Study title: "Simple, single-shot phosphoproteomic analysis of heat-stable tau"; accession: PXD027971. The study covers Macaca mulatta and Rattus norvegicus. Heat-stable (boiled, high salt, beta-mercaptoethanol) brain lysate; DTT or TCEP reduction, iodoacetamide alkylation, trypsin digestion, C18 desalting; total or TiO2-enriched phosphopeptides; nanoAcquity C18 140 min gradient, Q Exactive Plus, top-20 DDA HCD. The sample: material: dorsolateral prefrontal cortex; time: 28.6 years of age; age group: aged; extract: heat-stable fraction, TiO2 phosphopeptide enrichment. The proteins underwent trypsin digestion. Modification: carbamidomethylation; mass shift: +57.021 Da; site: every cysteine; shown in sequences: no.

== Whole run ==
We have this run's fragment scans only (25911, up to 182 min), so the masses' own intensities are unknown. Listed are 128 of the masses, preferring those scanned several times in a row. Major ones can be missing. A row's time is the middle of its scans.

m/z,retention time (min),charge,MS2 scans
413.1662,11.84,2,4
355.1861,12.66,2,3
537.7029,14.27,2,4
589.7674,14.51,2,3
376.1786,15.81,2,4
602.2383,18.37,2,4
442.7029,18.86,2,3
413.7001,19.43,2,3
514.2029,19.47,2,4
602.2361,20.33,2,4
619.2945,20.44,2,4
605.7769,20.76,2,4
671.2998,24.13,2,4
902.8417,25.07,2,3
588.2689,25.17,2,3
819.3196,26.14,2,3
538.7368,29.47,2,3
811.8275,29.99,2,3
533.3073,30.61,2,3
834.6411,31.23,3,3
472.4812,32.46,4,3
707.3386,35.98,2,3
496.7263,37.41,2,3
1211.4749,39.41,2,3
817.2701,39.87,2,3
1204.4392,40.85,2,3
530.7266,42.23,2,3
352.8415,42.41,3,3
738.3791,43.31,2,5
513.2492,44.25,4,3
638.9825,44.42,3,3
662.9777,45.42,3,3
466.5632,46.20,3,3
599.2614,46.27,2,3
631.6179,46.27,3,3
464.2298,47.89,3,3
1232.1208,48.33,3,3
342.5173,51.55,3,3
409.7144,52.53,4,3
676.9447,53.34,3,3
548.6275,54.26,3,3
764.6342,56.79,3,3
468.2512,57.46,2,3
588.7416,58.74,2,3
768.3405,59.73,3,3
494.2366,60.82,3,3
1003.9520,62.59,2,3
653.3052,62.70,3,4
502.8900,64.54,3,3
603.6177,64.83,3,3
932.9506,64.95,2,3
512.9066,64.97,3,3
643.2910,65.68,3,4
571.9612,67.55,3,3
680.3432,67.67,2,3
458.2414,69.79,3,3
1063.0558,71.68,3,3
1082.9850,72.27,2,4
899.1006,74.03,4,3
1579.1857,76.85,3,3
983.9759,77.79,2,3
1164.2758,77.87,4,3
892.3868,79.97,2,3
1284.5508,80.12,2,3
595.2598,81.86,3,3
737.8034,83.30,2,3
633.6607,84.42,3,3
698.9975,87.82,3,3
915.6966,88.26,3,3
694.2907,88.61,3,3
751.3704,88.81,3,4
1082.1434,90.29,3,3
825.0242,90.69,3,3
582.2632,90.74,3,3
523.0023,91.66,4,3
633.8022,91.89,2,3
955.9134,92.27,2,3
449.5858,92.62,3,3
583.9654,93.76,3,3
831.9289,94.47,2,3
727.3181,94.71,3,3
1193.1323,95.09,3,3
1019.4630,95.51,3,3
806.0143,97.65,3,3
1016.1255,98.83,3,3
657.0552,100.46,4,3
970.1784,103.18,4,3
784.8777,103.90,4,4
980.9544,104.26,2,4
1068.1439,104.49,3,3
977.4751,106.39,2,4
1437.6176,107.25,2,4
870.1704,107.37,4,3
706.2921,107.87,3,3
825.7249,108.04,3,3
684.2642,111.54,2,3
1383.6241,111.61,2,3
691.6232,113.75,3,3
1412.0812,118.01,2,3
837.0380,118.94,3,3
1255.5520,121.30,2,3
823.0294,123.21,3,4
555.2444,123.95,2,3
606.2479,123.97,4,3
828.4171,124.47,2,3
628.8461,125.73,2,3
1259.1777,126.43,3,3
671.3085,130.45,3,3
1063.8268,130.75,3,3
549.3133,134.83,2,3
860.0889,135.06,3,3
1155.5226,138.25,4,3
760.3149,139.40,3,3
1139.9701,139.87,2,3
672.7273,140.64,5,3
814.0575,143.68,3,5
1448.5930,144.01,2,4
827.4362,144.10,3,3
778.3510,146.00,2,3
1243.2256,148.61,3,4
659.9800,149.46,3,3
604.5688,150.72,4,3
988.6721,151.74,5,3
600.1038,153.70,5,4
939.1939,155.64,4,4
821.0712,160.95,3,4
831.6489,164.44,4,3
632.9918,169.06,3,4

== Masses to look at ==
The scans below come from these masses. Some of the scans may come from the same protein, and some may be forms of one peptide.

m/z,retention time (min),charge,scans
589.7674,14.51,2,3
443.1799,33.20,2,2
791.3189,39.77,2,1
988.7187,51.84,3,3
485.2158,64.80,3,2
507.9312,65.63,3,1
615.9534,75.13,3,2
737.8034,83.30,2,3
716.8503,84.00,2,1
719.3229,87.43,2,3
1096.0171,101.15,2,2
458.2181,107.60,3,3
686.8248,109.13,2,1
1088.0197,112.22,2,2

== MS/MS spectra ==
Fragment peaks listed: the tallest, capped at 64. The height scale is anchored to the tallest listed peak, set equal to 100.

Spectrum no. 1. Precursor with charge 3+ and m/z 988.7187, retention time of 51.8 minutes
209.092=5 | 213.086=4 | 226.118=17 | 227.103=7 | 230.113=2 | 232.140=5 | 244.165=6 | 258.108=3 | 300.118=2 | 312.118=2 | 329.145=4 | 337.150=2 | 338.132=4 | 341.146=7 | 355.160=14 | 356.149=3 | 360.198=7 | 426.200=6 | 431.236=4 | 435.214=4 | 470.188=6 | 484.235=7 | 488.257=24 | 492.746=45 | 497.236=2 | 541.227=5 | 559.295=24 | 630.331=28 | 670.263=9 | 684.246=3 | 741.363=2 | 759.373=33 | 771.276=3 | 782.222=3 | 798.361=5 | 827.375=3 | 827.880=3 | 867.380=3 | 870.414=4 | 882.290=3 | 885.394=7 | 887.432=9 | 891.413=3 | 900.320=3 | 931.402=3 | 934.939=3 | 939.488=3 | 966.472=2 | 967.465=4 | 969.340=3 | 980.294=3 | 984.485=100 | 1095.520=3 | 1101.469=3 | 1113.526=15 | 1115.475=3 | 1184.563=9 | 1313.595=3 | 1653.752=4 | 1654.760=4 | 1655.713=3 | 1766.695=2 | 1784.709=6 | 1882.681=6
Sequence: [Acetyl]-TT[Phospho]ESGS[Phospho]DSESKPDQEAEPQEAAGAQGR (unlikely); else [Acetyl]-TT[Phospho]ES[Phospho]GSDSESKPDQEAEPQEAAGAQGR (unlikely); else [Acetyl]-T[Phospho]TESGS[Phospho]DSESKPDQEAEPQEAAGAQGR (unlikely); else [Acetyl]-T[Phospho]TES[Phospho]GSDSESKPDQEAEPQEAAGAQGR (unlikely)
Assigned peaks (best match): y2 +GR = 232.140; y3 +Q = 360.198; y4 +A = 431.236; y5 +G = 488.257; y6 +A = 559.295; y7 +A = 630.331; y8 +E = 759.373; y9 +Q = 887.432; y10 +P = 984.485; y10²⁺ = 492.746; y11 +E = 1113.526; y12 +A = 1184.563; y13 +E = 1313.595; y16 +PDQ = 1653.752; y16²⁺ = 827.375; y18²⁺ +SK = 934.939; y8-H2O = 741.363; y9-H2O²⁺ = 435.214; y10-H2O = 966.472; y10-NH3 = 967.465; y10-NH3²⁺ = 484.235; y11-H2O = 1095.520; b2-H3PO4 = 227.103; b7-H3PO4 = 782.222; b17-H3PO4 = 1882.681; int. PD = 213.086; int. PQ = 226.118; int. QE-CO = 230.113; int. QE = 258.108; int. QEA = 329.145; int. EPQ-H2O = 337.150; int. PDQ = 341.146; int. EPQ = 355.160; int. AEPQ = 426.200; int. PDQE = 470.188; int. PQEAA = 497.236; int. PDQEA = 541.227; int. PDQEAE = 670.263; y16²⁺ iso1 = 827.880; y16 iso1 = 1654.760

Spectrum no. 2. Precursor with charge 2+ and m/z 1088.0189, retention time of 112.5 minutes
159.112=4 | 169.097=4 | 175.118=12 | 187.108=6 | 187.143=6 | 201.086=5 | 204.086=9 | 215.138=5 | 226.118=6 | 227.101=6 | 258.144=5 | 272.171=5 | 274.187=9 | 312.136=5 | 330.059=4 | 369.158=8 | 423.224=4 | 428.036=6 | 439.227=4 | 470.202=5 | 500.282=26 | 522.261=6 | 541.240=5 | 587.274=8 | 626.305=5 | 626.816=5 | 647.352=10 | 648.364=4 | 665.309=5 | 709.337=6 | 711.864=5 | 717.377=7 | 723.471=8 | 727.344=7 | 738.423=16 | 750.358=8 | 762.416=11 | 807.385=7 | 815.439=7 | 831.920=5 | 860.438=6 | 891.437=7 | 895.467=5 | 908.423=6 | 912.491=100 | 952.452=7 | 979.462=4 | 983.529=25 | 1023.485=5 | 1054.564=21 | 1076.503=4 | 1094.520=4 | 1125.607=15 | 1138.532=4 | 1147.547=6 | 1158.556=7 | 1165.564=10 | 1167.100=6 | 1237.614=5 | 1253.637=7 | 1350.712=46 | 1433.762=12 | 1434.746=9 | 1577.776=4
Sequence: SVATGPMT[Phospho]PQAAAPPAFPEVR (confident)
Assigned peaks: y1 +R = 175.118; y2 +V = 274.187; y4 +PE = 500.282; y5 +F = 647.352; y7 +PA = 815.439; y8 +P = 912.491; y9 +A = 983.529; y10 +A = 1054.564; y11 +A = 1125.607; y13 +PQ = 1350.712; b2 +SV = 187.108; b3 +A = 258.144; y8-NH3 = 895.467; y14-H3PO4 = 1433.762; y14-H3PO4²⁺ = 717.377; b2-H2O = 169.097; b8-H3PO4 = 727.344; b10-H3PO4 = 952.452; b11-H3PO4 = 1023.485; b12-H3PO4 = 1094.520; b13-H3PO4 = 1165.564; b17-H3PO4 = 1577.776; a2 = 159.112; int. PQ = 226.118; int. PE = 227.101; int. PQAAA = 439.227

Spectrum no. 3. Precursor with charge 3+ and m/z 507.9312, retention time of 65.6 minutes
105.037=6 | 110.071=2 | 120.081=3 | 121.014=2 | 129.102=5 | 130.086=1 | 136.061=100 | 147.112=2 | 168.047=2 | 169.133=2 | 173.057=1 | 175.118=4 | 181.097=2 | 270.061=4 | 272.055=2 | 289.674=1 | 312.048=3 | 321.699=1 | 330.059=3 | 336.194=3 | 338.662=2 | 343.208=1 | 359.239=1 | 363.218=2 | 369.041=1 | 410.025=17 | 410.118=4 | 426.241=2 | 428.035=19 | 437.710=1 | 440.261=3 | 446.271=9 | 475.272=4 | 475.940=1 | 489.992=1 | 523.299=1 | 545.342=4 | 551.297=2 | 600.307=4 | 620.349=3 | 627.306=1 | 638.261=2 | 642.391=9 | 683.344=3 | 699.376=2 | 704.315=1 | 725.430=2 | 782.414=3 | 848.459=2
Sequence: RKGEEVT[Phospho]PVSAIR (confident)
Assigned peaks: y1 +R = 175.118; y3 +AI = 359.239; y4 +S = 446.271; y5 +V = 545.342; y6 +P = 642.391; y6²⁺ = 321.699; y12²⁺ = 683.344; b5 = 600.307; b6 +V = 699.376; y7-H3PO4 = 725.430; y7-H3PO4²⁺ = 363.218; b7-H3PO4 = 782.414; precursor-H3PO4³⁺ = 475.272

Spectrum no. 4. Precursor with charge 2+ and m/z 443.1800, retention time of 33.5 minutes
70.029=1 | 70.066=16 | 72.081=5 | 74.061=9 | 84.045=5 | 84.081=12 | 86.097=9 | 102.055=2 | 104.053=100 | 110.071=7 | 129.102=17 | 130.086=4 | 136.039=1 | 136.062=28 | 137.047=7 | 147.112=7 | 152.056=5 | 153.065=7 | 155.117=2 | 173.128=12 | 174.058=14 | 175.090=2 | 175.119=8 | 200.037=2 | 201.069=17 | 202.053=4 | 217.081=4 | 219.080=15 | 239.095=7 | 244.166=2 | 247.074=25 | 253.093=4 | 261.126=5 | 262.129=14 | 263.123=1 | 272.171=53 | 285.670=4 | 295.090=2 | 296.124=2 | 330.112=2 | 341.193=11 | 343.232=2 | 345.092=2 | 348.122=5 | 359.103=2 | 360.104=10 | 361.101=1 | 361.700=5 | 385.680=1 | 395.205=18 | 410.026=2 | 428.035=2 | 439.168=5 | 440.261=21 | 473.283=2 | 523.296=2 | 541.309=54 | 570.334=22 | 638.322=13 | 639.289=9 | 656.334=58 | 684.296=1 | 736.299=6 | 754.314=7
Sequence: MDTVS[Phospho]PR (confident)
Assigned peaks: y1 +R = 175.119; y2 +P = 272.171; y3 +S[Phospho] = 439.168; y5 +TV = 639.289; y6 +D = 754.314; b2 +MD = 247.074; b3 +T = 348.122; y3-H3PO4 = 341.193; y4-H3PO4 = 440.261; y5-H3PO4 = 541.309; y6-H3PO4 = 656.334; y6-H2O = 736.299; b3-H2O = 330.112; a2 = 219.080; int. DT = 217.081; immonium P = 70.066; immonium V = 72.081; immonium T = 74.061; immonium M = 104.053

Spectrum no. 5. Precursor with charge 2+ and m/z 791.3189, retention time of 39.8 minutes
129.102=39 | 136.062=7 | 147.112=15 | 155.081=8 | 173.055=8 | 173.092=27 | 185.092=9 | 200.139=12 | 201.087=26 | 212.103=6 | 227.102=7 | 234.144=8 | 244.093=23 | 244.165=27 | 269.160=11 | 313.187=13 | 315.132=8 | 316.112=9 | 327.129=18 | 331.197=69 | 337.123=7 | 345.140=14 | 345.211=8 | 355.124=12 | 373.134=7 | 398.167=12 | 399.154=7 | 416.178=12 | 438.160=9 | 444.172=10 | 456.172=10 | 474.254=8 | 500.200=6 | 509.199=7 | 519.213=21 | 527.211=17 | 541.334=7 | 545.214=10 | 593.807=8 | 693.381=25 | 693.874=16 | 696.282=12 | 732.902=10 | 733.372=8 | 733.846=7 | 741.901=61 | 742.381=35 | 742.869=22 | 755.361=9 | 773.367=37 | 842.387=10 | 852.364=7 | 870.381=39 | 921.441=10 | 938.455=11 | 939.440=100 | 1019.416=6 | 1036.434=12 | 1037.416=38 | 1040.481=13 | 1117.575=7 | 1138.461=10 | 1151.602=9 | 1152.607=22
Sequence: unassigned

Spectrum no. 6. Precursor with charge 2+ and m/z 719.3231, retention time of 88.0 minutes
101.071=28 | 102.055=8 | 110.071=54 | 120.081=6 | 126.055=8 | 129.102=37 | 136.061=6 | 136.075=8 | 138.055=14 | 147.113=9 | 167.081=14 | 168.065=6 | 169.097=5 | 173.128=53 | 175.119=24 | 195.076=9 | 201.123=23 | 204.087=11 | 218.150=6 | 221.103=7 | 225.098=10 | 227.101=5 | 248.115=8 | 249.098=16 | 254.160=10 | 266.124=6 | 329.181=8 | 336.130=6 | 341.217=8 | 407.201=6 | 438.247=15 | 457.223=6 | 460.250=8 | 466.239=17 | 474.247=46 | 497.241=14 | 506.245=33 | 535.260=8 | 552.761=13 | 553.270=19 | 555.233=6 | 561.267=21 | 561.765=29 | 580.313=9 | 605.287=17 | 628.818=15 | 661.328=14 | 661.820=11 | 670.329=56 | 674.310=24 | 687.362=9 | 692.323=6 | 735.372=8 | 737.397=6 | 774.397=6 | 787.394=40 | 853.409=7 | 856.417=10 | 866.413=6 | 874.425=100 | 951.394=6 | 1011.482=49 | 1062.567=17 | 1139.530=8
Sequence: SIQHSIS[Phospho]MPAMR (confident)
Assigned peaks: y1 +R = 175.119; y4 +PAM = 474.247; y5 +M = 605.287; y9²⁺ = 555.233; b2 +SI = 201.123; b3 +Q = 329.181; b4 +H = 466.239; b5 +S = 553.270; y4-NH3 = 457.223; y6-H3PO4 = 674.310; y7-H3PO4 = 787.394; y8-H3PO4 = 874.425; y9-H3PO4 = 1011.482; y9-H3PO4²⁺ = 506.245; y10-H3PO4 = 1139.530; b5-H2O = 535.260; b7-H3PO4 = 735.372; b8-H3PO4 = 866.413; a2 = 173.128; a4 = 438.247; precursor-H3PO4²⁺ = 670.329; int. PA = 169.097; int. HS = 225.098; int. QH = 266.124; immonium Q = 101.071; immonium H = 110.071

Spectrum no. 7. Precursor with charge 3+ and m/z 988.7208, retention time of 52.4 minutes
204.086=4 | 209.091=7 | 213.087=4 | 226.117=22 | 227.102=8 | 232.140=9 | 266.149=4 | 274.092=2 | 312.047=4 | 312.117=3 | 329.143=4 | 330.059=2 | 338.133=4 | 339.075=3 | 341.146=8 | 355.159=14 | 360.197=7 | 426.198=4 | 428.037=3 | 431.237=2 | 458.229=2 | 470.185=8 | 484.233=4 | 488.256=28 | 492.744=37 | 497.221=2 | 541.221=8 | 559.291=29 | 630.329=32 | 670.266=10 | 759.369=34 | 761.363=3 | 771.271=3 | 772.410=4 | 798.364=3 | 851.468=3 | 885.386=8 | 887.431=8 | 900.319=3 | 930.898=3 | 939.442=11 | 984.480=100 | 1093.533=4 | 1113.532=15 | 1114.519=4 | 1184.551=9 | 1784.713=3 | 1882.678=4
Sequence: [Acetyl]-T[Phospho]TESGSDSES[Phospho]KPDQEAEPQEAAGAQGR (unlikely); else [Acetyl]-TT[Phospho]ESGSDSES[Phospho]KPDQEAEPQEAAGAQGR (unlikely); else [Acetyl]-TTES[Phospho]GSDSES[Phospho]KPDQEAEPQEAAGAQGR (unlikely); else [Acetyl]-T[Phospho]TESGSDS[Phospho]ESKPDQEAEPQEAAGAQGR (unlikely)
Assigned peaks (best match): y2 +GR = 232.140; y3 +Q = 360.197; y4 +A = 431.237; y5 +G = 488.256; y6 +A = 559.291; y7 +A = 630.329; y8 +E = 759.369; y9 +Q = 887.431; y10 +P = 984.480; y10²⁺ = 492.744; y11 +E = 1113.532; y12 +A = 1184.551; y10-NH3²⁺ = 484.233; b2-H3PO4 = 227.102; b17-H3PO4 = 1882.678; int. PD = 213.087; int. PQ = 226.117; int. QEA = 329.143; int. PDQ = 341.146; int. EPQ = 355.159; int. AEPQ = 426.198; int. PDQE = 470.185; int. PDQEA = 541.221; int. PDQEAE = 670.266

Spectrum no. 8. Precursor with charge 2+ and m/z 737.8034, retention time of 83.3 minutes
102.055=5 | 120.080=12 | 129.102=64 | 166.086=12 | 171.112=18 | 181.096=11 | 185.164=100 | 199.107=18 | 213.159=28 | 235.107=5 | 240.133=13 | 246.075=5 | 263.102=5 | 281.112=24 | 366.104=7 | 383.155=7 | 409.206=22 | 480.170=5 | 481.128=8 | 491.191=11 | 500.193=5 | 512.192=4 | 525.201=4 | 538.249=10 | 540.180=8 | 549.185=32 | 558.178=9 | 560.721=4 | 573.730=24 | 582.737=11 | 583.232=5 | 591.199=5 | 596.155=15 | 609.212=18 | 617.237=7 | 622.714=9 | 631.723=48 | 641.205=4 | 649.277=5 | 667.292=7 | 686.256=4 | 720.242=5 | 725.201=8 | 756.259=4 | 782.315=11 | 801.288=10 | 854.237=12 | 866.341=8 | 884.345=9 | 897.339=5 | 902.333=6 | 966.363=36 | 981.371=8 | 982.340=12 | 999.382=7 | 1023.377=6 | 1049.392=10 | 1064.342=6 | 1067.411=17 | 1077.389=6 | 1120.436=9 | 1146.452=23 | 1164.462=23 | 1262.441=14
Sequence: VLPTS[Phospho]DDEEKDF (confident)
Assigned peaks: y1 +F = 166.086; y2 +D = 281.112; y3 +K = 409.206; y4 +E = 538.249; y5 +E = 667.292; y6 +D = 782.315; y7 +D = 897.339; y8 +S[Phospho] = 1064.342; y10 +PT = 1262.441; y10²⁺ = 631.723; b2 +VL = 213.159; y2-H2O = 263.102; y5-H2O = 649.277; y8-H3PO4 = 966.363; y9-H3PO4 = 1067.411; y10-H3PO4 = 1164.462; y10-H3PO4²⁺ = 582.737; y10-H2O²⁺ = 622.714; a2 = 185.164; int. PT-CO = 171.112; int. PT-H2O = 181.096; int. PT = 199.107; int. PTS[Phospho] = 366.104; int. PTS[Phospho]D = 481.128; int. PTS[Phospho]DD = 596.155; int. PTS[Phospho]DDE = 725.201; immonium E = 102.055; immonium F = 120.080

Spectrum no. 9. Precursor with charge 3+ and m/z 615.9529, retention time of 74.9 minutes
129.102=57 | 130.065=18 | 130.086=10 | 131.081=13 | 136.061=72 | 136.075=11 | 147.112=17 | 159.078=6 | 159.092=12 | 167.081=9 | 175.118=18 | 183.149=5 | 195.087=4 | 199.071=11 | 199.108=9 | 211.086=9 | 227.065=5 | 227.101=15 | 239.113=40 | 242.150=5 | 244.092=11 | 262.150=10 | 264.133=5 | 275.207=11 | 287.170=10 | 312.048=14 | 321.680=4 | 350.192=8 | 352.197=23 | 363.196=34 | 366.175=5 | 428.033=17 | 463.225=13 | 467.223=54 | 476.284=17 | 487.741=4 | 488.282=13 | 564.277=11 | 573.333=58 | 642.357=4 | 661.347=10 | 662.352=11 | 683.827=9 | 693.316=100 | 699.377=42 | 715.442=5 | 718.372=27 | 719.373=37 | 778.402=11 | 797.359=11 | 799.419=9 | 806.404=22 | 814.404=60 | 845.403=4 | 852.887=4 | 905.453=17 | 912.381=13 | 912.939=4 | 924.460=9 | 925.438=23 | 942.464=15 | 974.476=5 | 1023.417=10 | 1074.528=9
Sequence: THIDPEIQDGS[Phospho]PITSR (confident)
Assigned peaks: y1 +R = 175.118; y2 +S = 262.150; y3 +T = 363.196; y4 +I = 476.284; y5 +P = 573.333; y5²⁺ = 287.170; y7 +GS[Phospho] = 797.359; y8 +D = 912.381; b2 +TH = 239.113; b3 +I = 352.197; b4 +D = 467.223; b5 +P = 564.277; b6 +E = 693.316; b7 +I = 806.404; y6-H3PO4 = 642.357; y6-H3PO4²⁺ = 321.680; y7-H3PO4 = 699.377; y7-H3PO4²⁺ = 350.192; y8-H3PO4 = 814.404; y9-H3PO4 = 942.464; y9-NH3 = 1023.417; a7 = 778.402; int. PE-CO = 199.108; int. PE = 227.101; int. IQ = 242.150; int. QD = 244.092; int. HID = 366.175; int. HIDP = 463.225

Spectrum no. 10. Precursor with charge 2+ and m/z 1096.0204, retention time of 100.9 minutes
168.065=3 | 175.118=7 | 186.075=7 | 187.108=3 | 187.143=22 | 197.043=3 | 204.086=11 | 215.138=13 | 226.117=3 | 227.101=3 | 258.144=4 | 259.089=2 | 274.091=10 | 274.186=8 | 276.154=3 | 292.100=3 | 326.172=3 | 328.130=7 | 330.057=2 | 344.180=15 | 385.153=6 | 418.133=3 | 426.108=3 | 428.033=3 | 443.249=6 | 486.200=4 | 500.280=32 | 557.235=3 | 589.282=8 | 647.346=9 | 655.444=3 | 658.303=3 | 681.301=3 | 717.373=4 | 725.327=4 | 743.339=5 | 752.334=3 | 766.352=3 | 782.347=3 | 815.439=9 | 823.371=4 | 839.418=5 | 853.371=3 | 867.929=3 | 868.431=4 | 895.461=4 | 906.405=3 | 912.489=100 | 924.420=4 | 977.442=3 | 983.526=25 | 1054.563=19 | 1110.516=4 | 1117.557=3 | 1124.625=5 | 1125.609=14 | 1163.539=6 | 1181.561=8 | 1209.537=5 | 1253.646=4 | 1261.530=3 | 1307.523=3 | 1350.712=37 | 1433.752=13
Relative to scan 2, the neutral mass is about 16.00 Da heavier. Shared peaks include scan 2's y4, y5, y7, y8, y9, y10, y11 and y13.
Sequence: SVATGPM[Oxidation]T[Phospho]PQAAAPPAFPEVR (confident)
Assigned peaks: y1 +R = 175.118; y2 +V = 274.186; y4 +PE = 500.280; y5 +F = 647.346; y7 +PA = 815.439; y8 +P = 912.489; y9 +A = 983.526; y10 +A = 1054.563; y11 +A = 1125.609; y12 +Q = 1253.646; y13 +P = 1350.712; b2 +SV = 187.108; b3 +A = 258.144; y8-NH3 = 895.461; y14-H3PO4 = 1433.752; y14-H3PO4²⁺ = 717.373; y16-H3PO4²⁺ = 839.418; y17-H3PO4²⁺ = 867.929; b8-H3PO4 = 743.339; b12-H3PO4 = 1110.516; b13-H3PO4 = 1181.561; b13-H2O = 1261.530; int. PQ = 226.117; int. PE = 227.101; int. PEV = 326.172; int. PM[Oxidation]T[Phospho] = 426.108; y17-H3PO4²⁺ iso1 = 868.431

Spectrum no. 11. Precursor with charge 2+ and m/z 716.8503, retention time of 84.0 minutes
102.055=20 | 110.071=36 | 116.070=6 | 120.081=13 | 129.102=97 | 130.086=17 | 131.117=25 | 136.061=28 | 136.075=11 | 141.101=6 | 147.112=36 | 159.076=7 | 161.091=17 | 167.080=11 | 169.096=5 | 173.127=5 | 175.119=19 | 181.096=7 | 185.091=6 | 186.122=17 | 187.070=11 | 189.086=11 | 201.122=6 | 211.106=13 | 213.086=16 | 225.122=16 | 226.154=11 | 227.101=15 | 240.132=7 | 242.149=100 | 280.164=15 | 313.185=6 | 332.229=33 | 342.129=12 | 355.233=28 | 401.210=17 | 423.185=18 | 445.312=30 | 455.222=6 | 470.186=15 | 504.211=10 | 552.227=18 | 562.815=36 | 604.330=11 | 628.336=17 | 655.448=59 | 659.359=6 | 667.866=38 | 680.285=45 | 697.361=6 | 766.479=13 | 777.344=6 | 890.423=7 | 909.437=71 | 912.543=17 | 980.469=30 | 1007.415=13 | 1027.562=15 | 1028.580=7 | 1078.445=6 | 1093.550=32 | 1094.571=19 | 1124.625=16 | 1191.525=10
Sequence: IQIAPDS[Phospho]GGLPER (probable)
Assigned peaks: y1 +R = 175.119; y3 +PE = 401.210; y6 +GGL = 628.336; y9 +PDS[Phospho] = 1007.415; y9²⁺ = 504.211; y10 +A = 1078.445; y11 +I = 1191.525; b2 +IQ = 242.149; b3 +I = 355.233; y7-H3PO4 = 697.361; y9-H3PO4 = 909.437; y9-H3PO4²⁺ = 455.222; y10-H3PO4 = 980.469; y11-H3PO4 = 1093.550; b2-NH3 = 225.122; precursor-H3PO4²⁺ = 667.866; int. QIA = 313.185; immonium E = 102.055

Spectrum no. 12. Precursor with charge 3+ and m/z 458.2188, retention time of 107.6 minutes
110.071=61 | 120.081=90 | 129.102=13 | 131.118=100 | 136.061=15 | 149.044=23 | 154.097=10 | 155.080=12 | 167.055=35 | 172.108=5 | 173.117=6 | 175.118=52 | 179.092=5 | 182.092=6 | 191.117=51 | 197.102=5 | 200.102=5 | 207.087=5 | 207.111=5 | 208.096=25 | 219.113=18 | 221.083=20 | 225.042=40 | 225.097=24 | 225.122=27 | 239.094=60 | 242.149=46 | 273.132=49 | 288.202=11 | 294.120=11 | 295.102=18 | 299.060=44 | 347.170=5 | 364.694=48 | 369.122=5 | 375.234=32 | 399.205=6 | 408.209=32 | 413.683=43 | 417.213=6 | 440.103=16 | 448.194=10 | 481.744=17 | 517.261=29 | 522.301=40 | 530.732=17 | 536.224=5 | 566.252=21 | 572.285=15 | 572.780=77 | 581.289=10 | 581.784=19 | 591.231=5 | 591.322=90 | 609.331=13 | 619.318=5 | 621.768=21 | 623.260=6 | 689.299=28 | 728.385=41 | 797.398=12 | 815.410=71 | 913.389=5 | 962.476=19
Sequence: LQAFSHS[Phospho]FSIR (confident)
Assigned peaks: y1 +R = 175.118; y2 +I = 288.202; y3 +S = 375.234; y4 +F = 522.301; y5 +S[Phospho] = 689.299; y6²⁺ +H = 413.683; y7 +S = 913.389; y8²⁺ +F = 530.732; y9²⁺ +A = 566.252; b2 +LQ = 242.149; y5-H3PO4 = 591.322; y6-H3PO4 = 728.385; y6-H3PO4²⁺ = 364.694; y7-H3PO4 = 815.410; y7-H3PO4²⁺ = 408.209; y7-H2O²⁺ = 448.194; y8-H3PO4 = 962.476; y8-H3PO4²⁺ = 481.744; y9-H3PO4²⁺ = 517.261; y10-H3PO4²⁺ = 581.289; y10-NH3²⁺ = 621.768; b2-NH3 = 225.122; int. QA-CO = 172.108; int. AF-CO = 191.117; int. SH-CO = 197.102; int. QA = 200.102; int. SH-H2O = 207.087; int. AF = 219.113; int. SH = 225.097; int. QAF = 347.170; immonium H = 110.071; immonium F = 120.081

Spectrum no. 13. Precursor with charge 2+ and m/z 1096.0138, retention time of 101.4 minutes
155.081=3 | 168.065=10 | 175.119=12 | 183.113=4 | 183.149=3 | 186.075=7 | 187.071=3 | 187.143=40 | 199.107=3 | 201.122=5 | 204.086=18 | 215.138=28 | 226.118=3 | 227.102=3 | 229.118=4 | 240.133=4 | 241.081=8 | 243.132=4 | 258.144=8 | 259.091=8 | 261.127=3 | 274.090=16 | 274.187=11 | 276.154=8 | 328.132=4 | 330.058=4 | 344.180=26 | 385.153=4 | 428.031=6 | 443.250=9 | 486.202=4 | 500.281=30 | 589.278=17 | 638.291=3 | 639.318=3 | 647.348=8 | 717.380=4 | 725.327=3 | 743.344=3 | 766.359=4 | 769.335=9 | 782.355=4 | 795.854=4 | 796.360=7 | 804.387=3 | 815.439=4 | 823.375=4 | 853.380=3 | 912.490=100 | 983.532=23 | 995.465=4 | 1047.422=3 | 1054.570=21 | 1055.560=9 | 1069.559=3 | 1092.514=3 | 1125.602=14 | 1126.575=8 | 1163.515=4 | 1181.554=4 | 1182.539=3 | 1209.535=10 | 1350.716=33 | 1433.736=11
Same precursor as scan 10. Recurring here: scan 10's y4, y5, y7, y8, y9, y10, y11 and y13.
Sequence: SVATGPM[Oxidation]T[Phospho]PQAAAPPAFPEVR (confident)
Assigned peaks: y1 +R = 175.119; y2 +V = 274.187; y4 +PE = 500.281; y5 +F = 647.348; y7 +PA = 815.439; y8 +P = 912.490; y9 +A = 983.532; y10 +A = 1054.570; y11 +A = 1125.602; y13 +PQ = 1350.716; y14²⁺ +T[Phospho] = 766.359; b3 +SVA = 258.144; y14-H3PO4 = 1433.736; y14-H3PO4²⁺ = 717.380; b3-H2O = 240.133; b8-H3PO4 = 743.344; b13-H3PO4 = 1181.554; int. GP = 155.081; int. PE-CO = 199.107; int. EV-CO = 201.122; int. PQ = 226.118; int. PE = 227.102; int. EV = 229.118

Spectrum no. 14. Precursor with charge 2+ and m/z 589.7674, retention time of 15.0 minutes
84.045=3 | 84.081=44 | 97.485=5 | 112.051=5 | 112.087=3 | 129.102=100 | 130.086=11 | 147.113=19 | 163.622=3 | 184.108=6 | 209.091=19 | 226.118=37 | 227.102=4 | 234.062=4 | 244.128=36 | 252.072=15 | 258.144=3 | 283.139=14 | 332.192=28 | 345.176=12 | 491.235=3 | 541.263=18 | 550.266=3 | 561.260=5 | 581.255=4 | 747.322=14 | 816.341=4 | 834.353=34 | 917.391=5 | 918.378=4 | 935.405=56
Sequence: DKTSGENDGQK (confident)
Assigned peaks: y1 +K = 147.113; y3 +GQ = 332.192; y5 +ND = 561.260; y7 +GE = 747.322; y8 +S = 834.353; y9 +T = 935.405; b2 +DK = 244.128; b3 +T = 345.176; y1-H2O = 129.102; y1-NH3 = 130.086; y2-NH3 = 258.144; y8-H2O = 816.341; y9-H2O = 917.391; y9-NH3 = 918.378; b2-H2O = 226.118; b2-NH3 = 227.102; precursor-NH3²⁺ = 581.255; immonium E-H2O = 84.045; immonium K-NH3 = 84.081

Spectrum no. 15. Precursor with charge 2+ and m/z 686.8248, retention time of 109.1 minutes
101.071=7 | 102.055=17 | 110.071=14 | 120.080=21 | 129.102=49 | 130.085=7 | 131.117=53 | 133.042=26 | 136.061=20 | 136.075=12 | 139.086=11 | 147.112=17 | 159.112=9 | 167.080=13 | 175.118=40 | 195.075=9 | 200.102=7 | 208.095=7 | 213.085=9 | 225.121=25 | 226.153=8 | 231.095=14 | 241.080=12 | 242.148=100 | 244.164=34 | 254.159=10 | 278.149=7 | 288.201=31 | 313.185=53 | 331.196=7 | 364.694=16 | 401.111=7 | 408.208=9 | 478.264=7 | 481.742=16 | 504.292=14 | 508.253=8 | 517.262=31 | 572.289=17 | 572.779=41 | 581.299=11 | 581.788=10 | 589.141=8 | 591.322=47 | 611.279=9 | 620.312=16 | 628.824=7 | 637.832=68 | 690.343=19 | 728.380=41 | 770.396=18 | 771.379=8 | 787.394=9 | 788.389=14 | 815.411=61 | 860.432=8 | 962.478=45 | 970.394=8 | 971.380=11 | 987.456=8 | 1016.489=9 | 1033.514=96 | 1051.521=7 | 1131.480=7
The same neutral mass as scan 12, in a different charge state, but 2 min later. A modification may sit on another residue here, which would move the fragments between the two sites. The peaks in common include that scan's b2, y1 and y2.
Sequence: LQAFSHSFS[Phospho]IR (probable); else LQAFSHS[Phospho]FSIR (unlikely)
Assigned peaks (best match): y1 +R = 175.118; y2 +I = 288.201; b2 +LQ = 242.148; b3 +A = 313.185; b7 = 771.379; y4-H3PO4 = 504.292; y5-H3PO4 = 591.322; y6-H3PO4 = 728.380; y6-H3PO4²⁺ = 364.694; y7-H3PO4 = 815.411; y7-H3PO4²⁺ = 408.208; y8-H3PO4 = 962.478; y8-H3PO4²⁺ = 481.742; y9-H3PO4 = 1033.514; y9-H3PO4²⁺ = 517.262; b2-NH3 = 225.121; b9-H3PO4 = 987.456; precursor-H3PO4²⁺ = 637.832; int. QA = 200.102; immonium Q = 101.071; immonium H = 110.071; immonium F = 120.080

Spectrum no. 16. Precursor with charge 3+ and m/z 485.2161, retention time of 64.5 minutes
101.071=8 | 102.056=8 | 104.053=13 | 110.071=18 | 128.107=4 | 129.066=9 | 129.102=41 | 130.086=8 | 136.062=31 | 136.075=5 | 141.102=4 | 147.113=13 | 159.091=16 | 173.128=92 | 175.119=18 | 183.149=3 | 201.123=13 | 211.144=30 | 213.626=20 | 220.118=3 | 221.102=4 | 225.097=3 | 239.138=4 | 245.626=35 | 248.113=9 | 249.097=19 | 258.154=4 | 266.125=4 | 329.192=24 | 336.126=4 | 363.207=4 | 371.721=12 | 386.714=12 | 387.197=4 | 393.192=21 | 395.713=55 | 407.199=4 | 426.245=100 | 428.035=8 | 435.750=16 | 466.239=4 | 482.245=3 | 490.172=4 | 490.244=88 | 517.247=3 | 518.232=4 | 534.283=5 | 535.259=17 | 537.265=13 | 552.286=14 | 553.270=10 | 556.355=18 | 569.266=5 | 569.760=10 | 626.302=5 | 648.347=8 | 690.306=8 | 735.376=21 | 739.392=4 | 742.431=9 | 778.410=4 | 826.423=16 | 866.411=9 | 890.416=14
Relative to scan 6, this peptide measures about 15.99 Da heavier. Shared peaks include scan 6's b2, b4, b5 and y1. Shifted by that mass: scan 6's y4 to 490.244.
Sequence: SIQHSIS[Phospho]MPAM[Oxidation]R (probable); else SIQHS[Phospho]ISMPAM[Oxidation]R (unlikely)
Assigned peaks (best match): y1 +R = 175.119; y3 +AM[Oxidation] = 393.192; y4 +P = 490.244; y4²⁺ = 245.626; b2 +SI = 201.123; b4 +QH = 466.239; b5 +S = 553.270; y2-CH4SO = 258.154; y3-CH4SO = 329.192; y4-CH4SO = 426.245; y4-CH4SO²⁺ = 213.626; y6-H3PO4 = 690.306; y8-H3PO4 = 890.416; b5-H2O = 535.259; b6-H2O = 648.347; b7-H3PO4 = 735.376; b8-H3PO4 = 866.411; a2 = 173.128; immonium Q = 101.071; immonium M = 104.053; immonium H = 110.071

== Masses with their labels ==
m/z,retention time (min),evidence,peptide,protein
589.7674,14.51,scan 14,DKTSGENDGQK,PCP4
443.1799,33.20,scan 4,MDTVS[Phospho]PR,GPRIN1
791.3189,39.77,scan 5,not assigned,-
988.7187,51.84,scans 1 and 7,[Acetyl]-TT[Phospho]ESGS[Phospho]DSESKPDQEAEPQEAAGAQGR (only a guess),"EPB41L3, if the peptide is right"
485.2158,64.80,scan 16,SIQHSIS[Phospho]MPAM[Oxidation]R (site uncertain),TPD52
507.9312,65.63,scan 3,RKGEEVT[Phospho]PVSAIR,EPB41L3
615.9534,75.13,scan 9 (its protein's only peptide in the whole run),THIDPEIQDGS[Phospho]PITSR,PDLIM4 (rests on one peptide)
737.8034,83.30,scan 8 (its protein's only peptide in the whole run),VLPTS[Phospho]DDEEKDF,SLIRP (rests on one peptide)
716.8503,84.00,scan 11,IQIAPDS[Phospho]GGLPER,FUBP1
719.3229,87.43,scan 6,SIQHSIS[Phospho]MPAMR,TPD52
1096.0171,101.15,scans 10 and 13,SVATGPM[Oxidation]T[Phospho]PQAAAPPAFPEVR,GPRIN1
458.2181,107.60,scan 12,LQAFSHS[Phospho]FSIR,TPD52
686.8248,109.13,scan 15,LQAFSHSFS[Phospho]IR (site uncertain),TPD52
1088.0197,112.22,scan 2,SVATGPMT[Phospho]PQAAAPPAFPEVR,GPRIN1

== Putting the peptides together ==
- Scans 2, 4, 10 and 13: 2 peptides of G protein regulated inducer of neurite outgrowth 1 (GPRIN1, F6Z5B6). These scans cover residues 174-180 and 824-844 of its 962 residues.
- Scans 6, 12, 15 and 16: 2 peptides of Tumor protein D52 (TPD52, A0A5F7ZU92). These scans cover residues 283-305 of its 360 residues.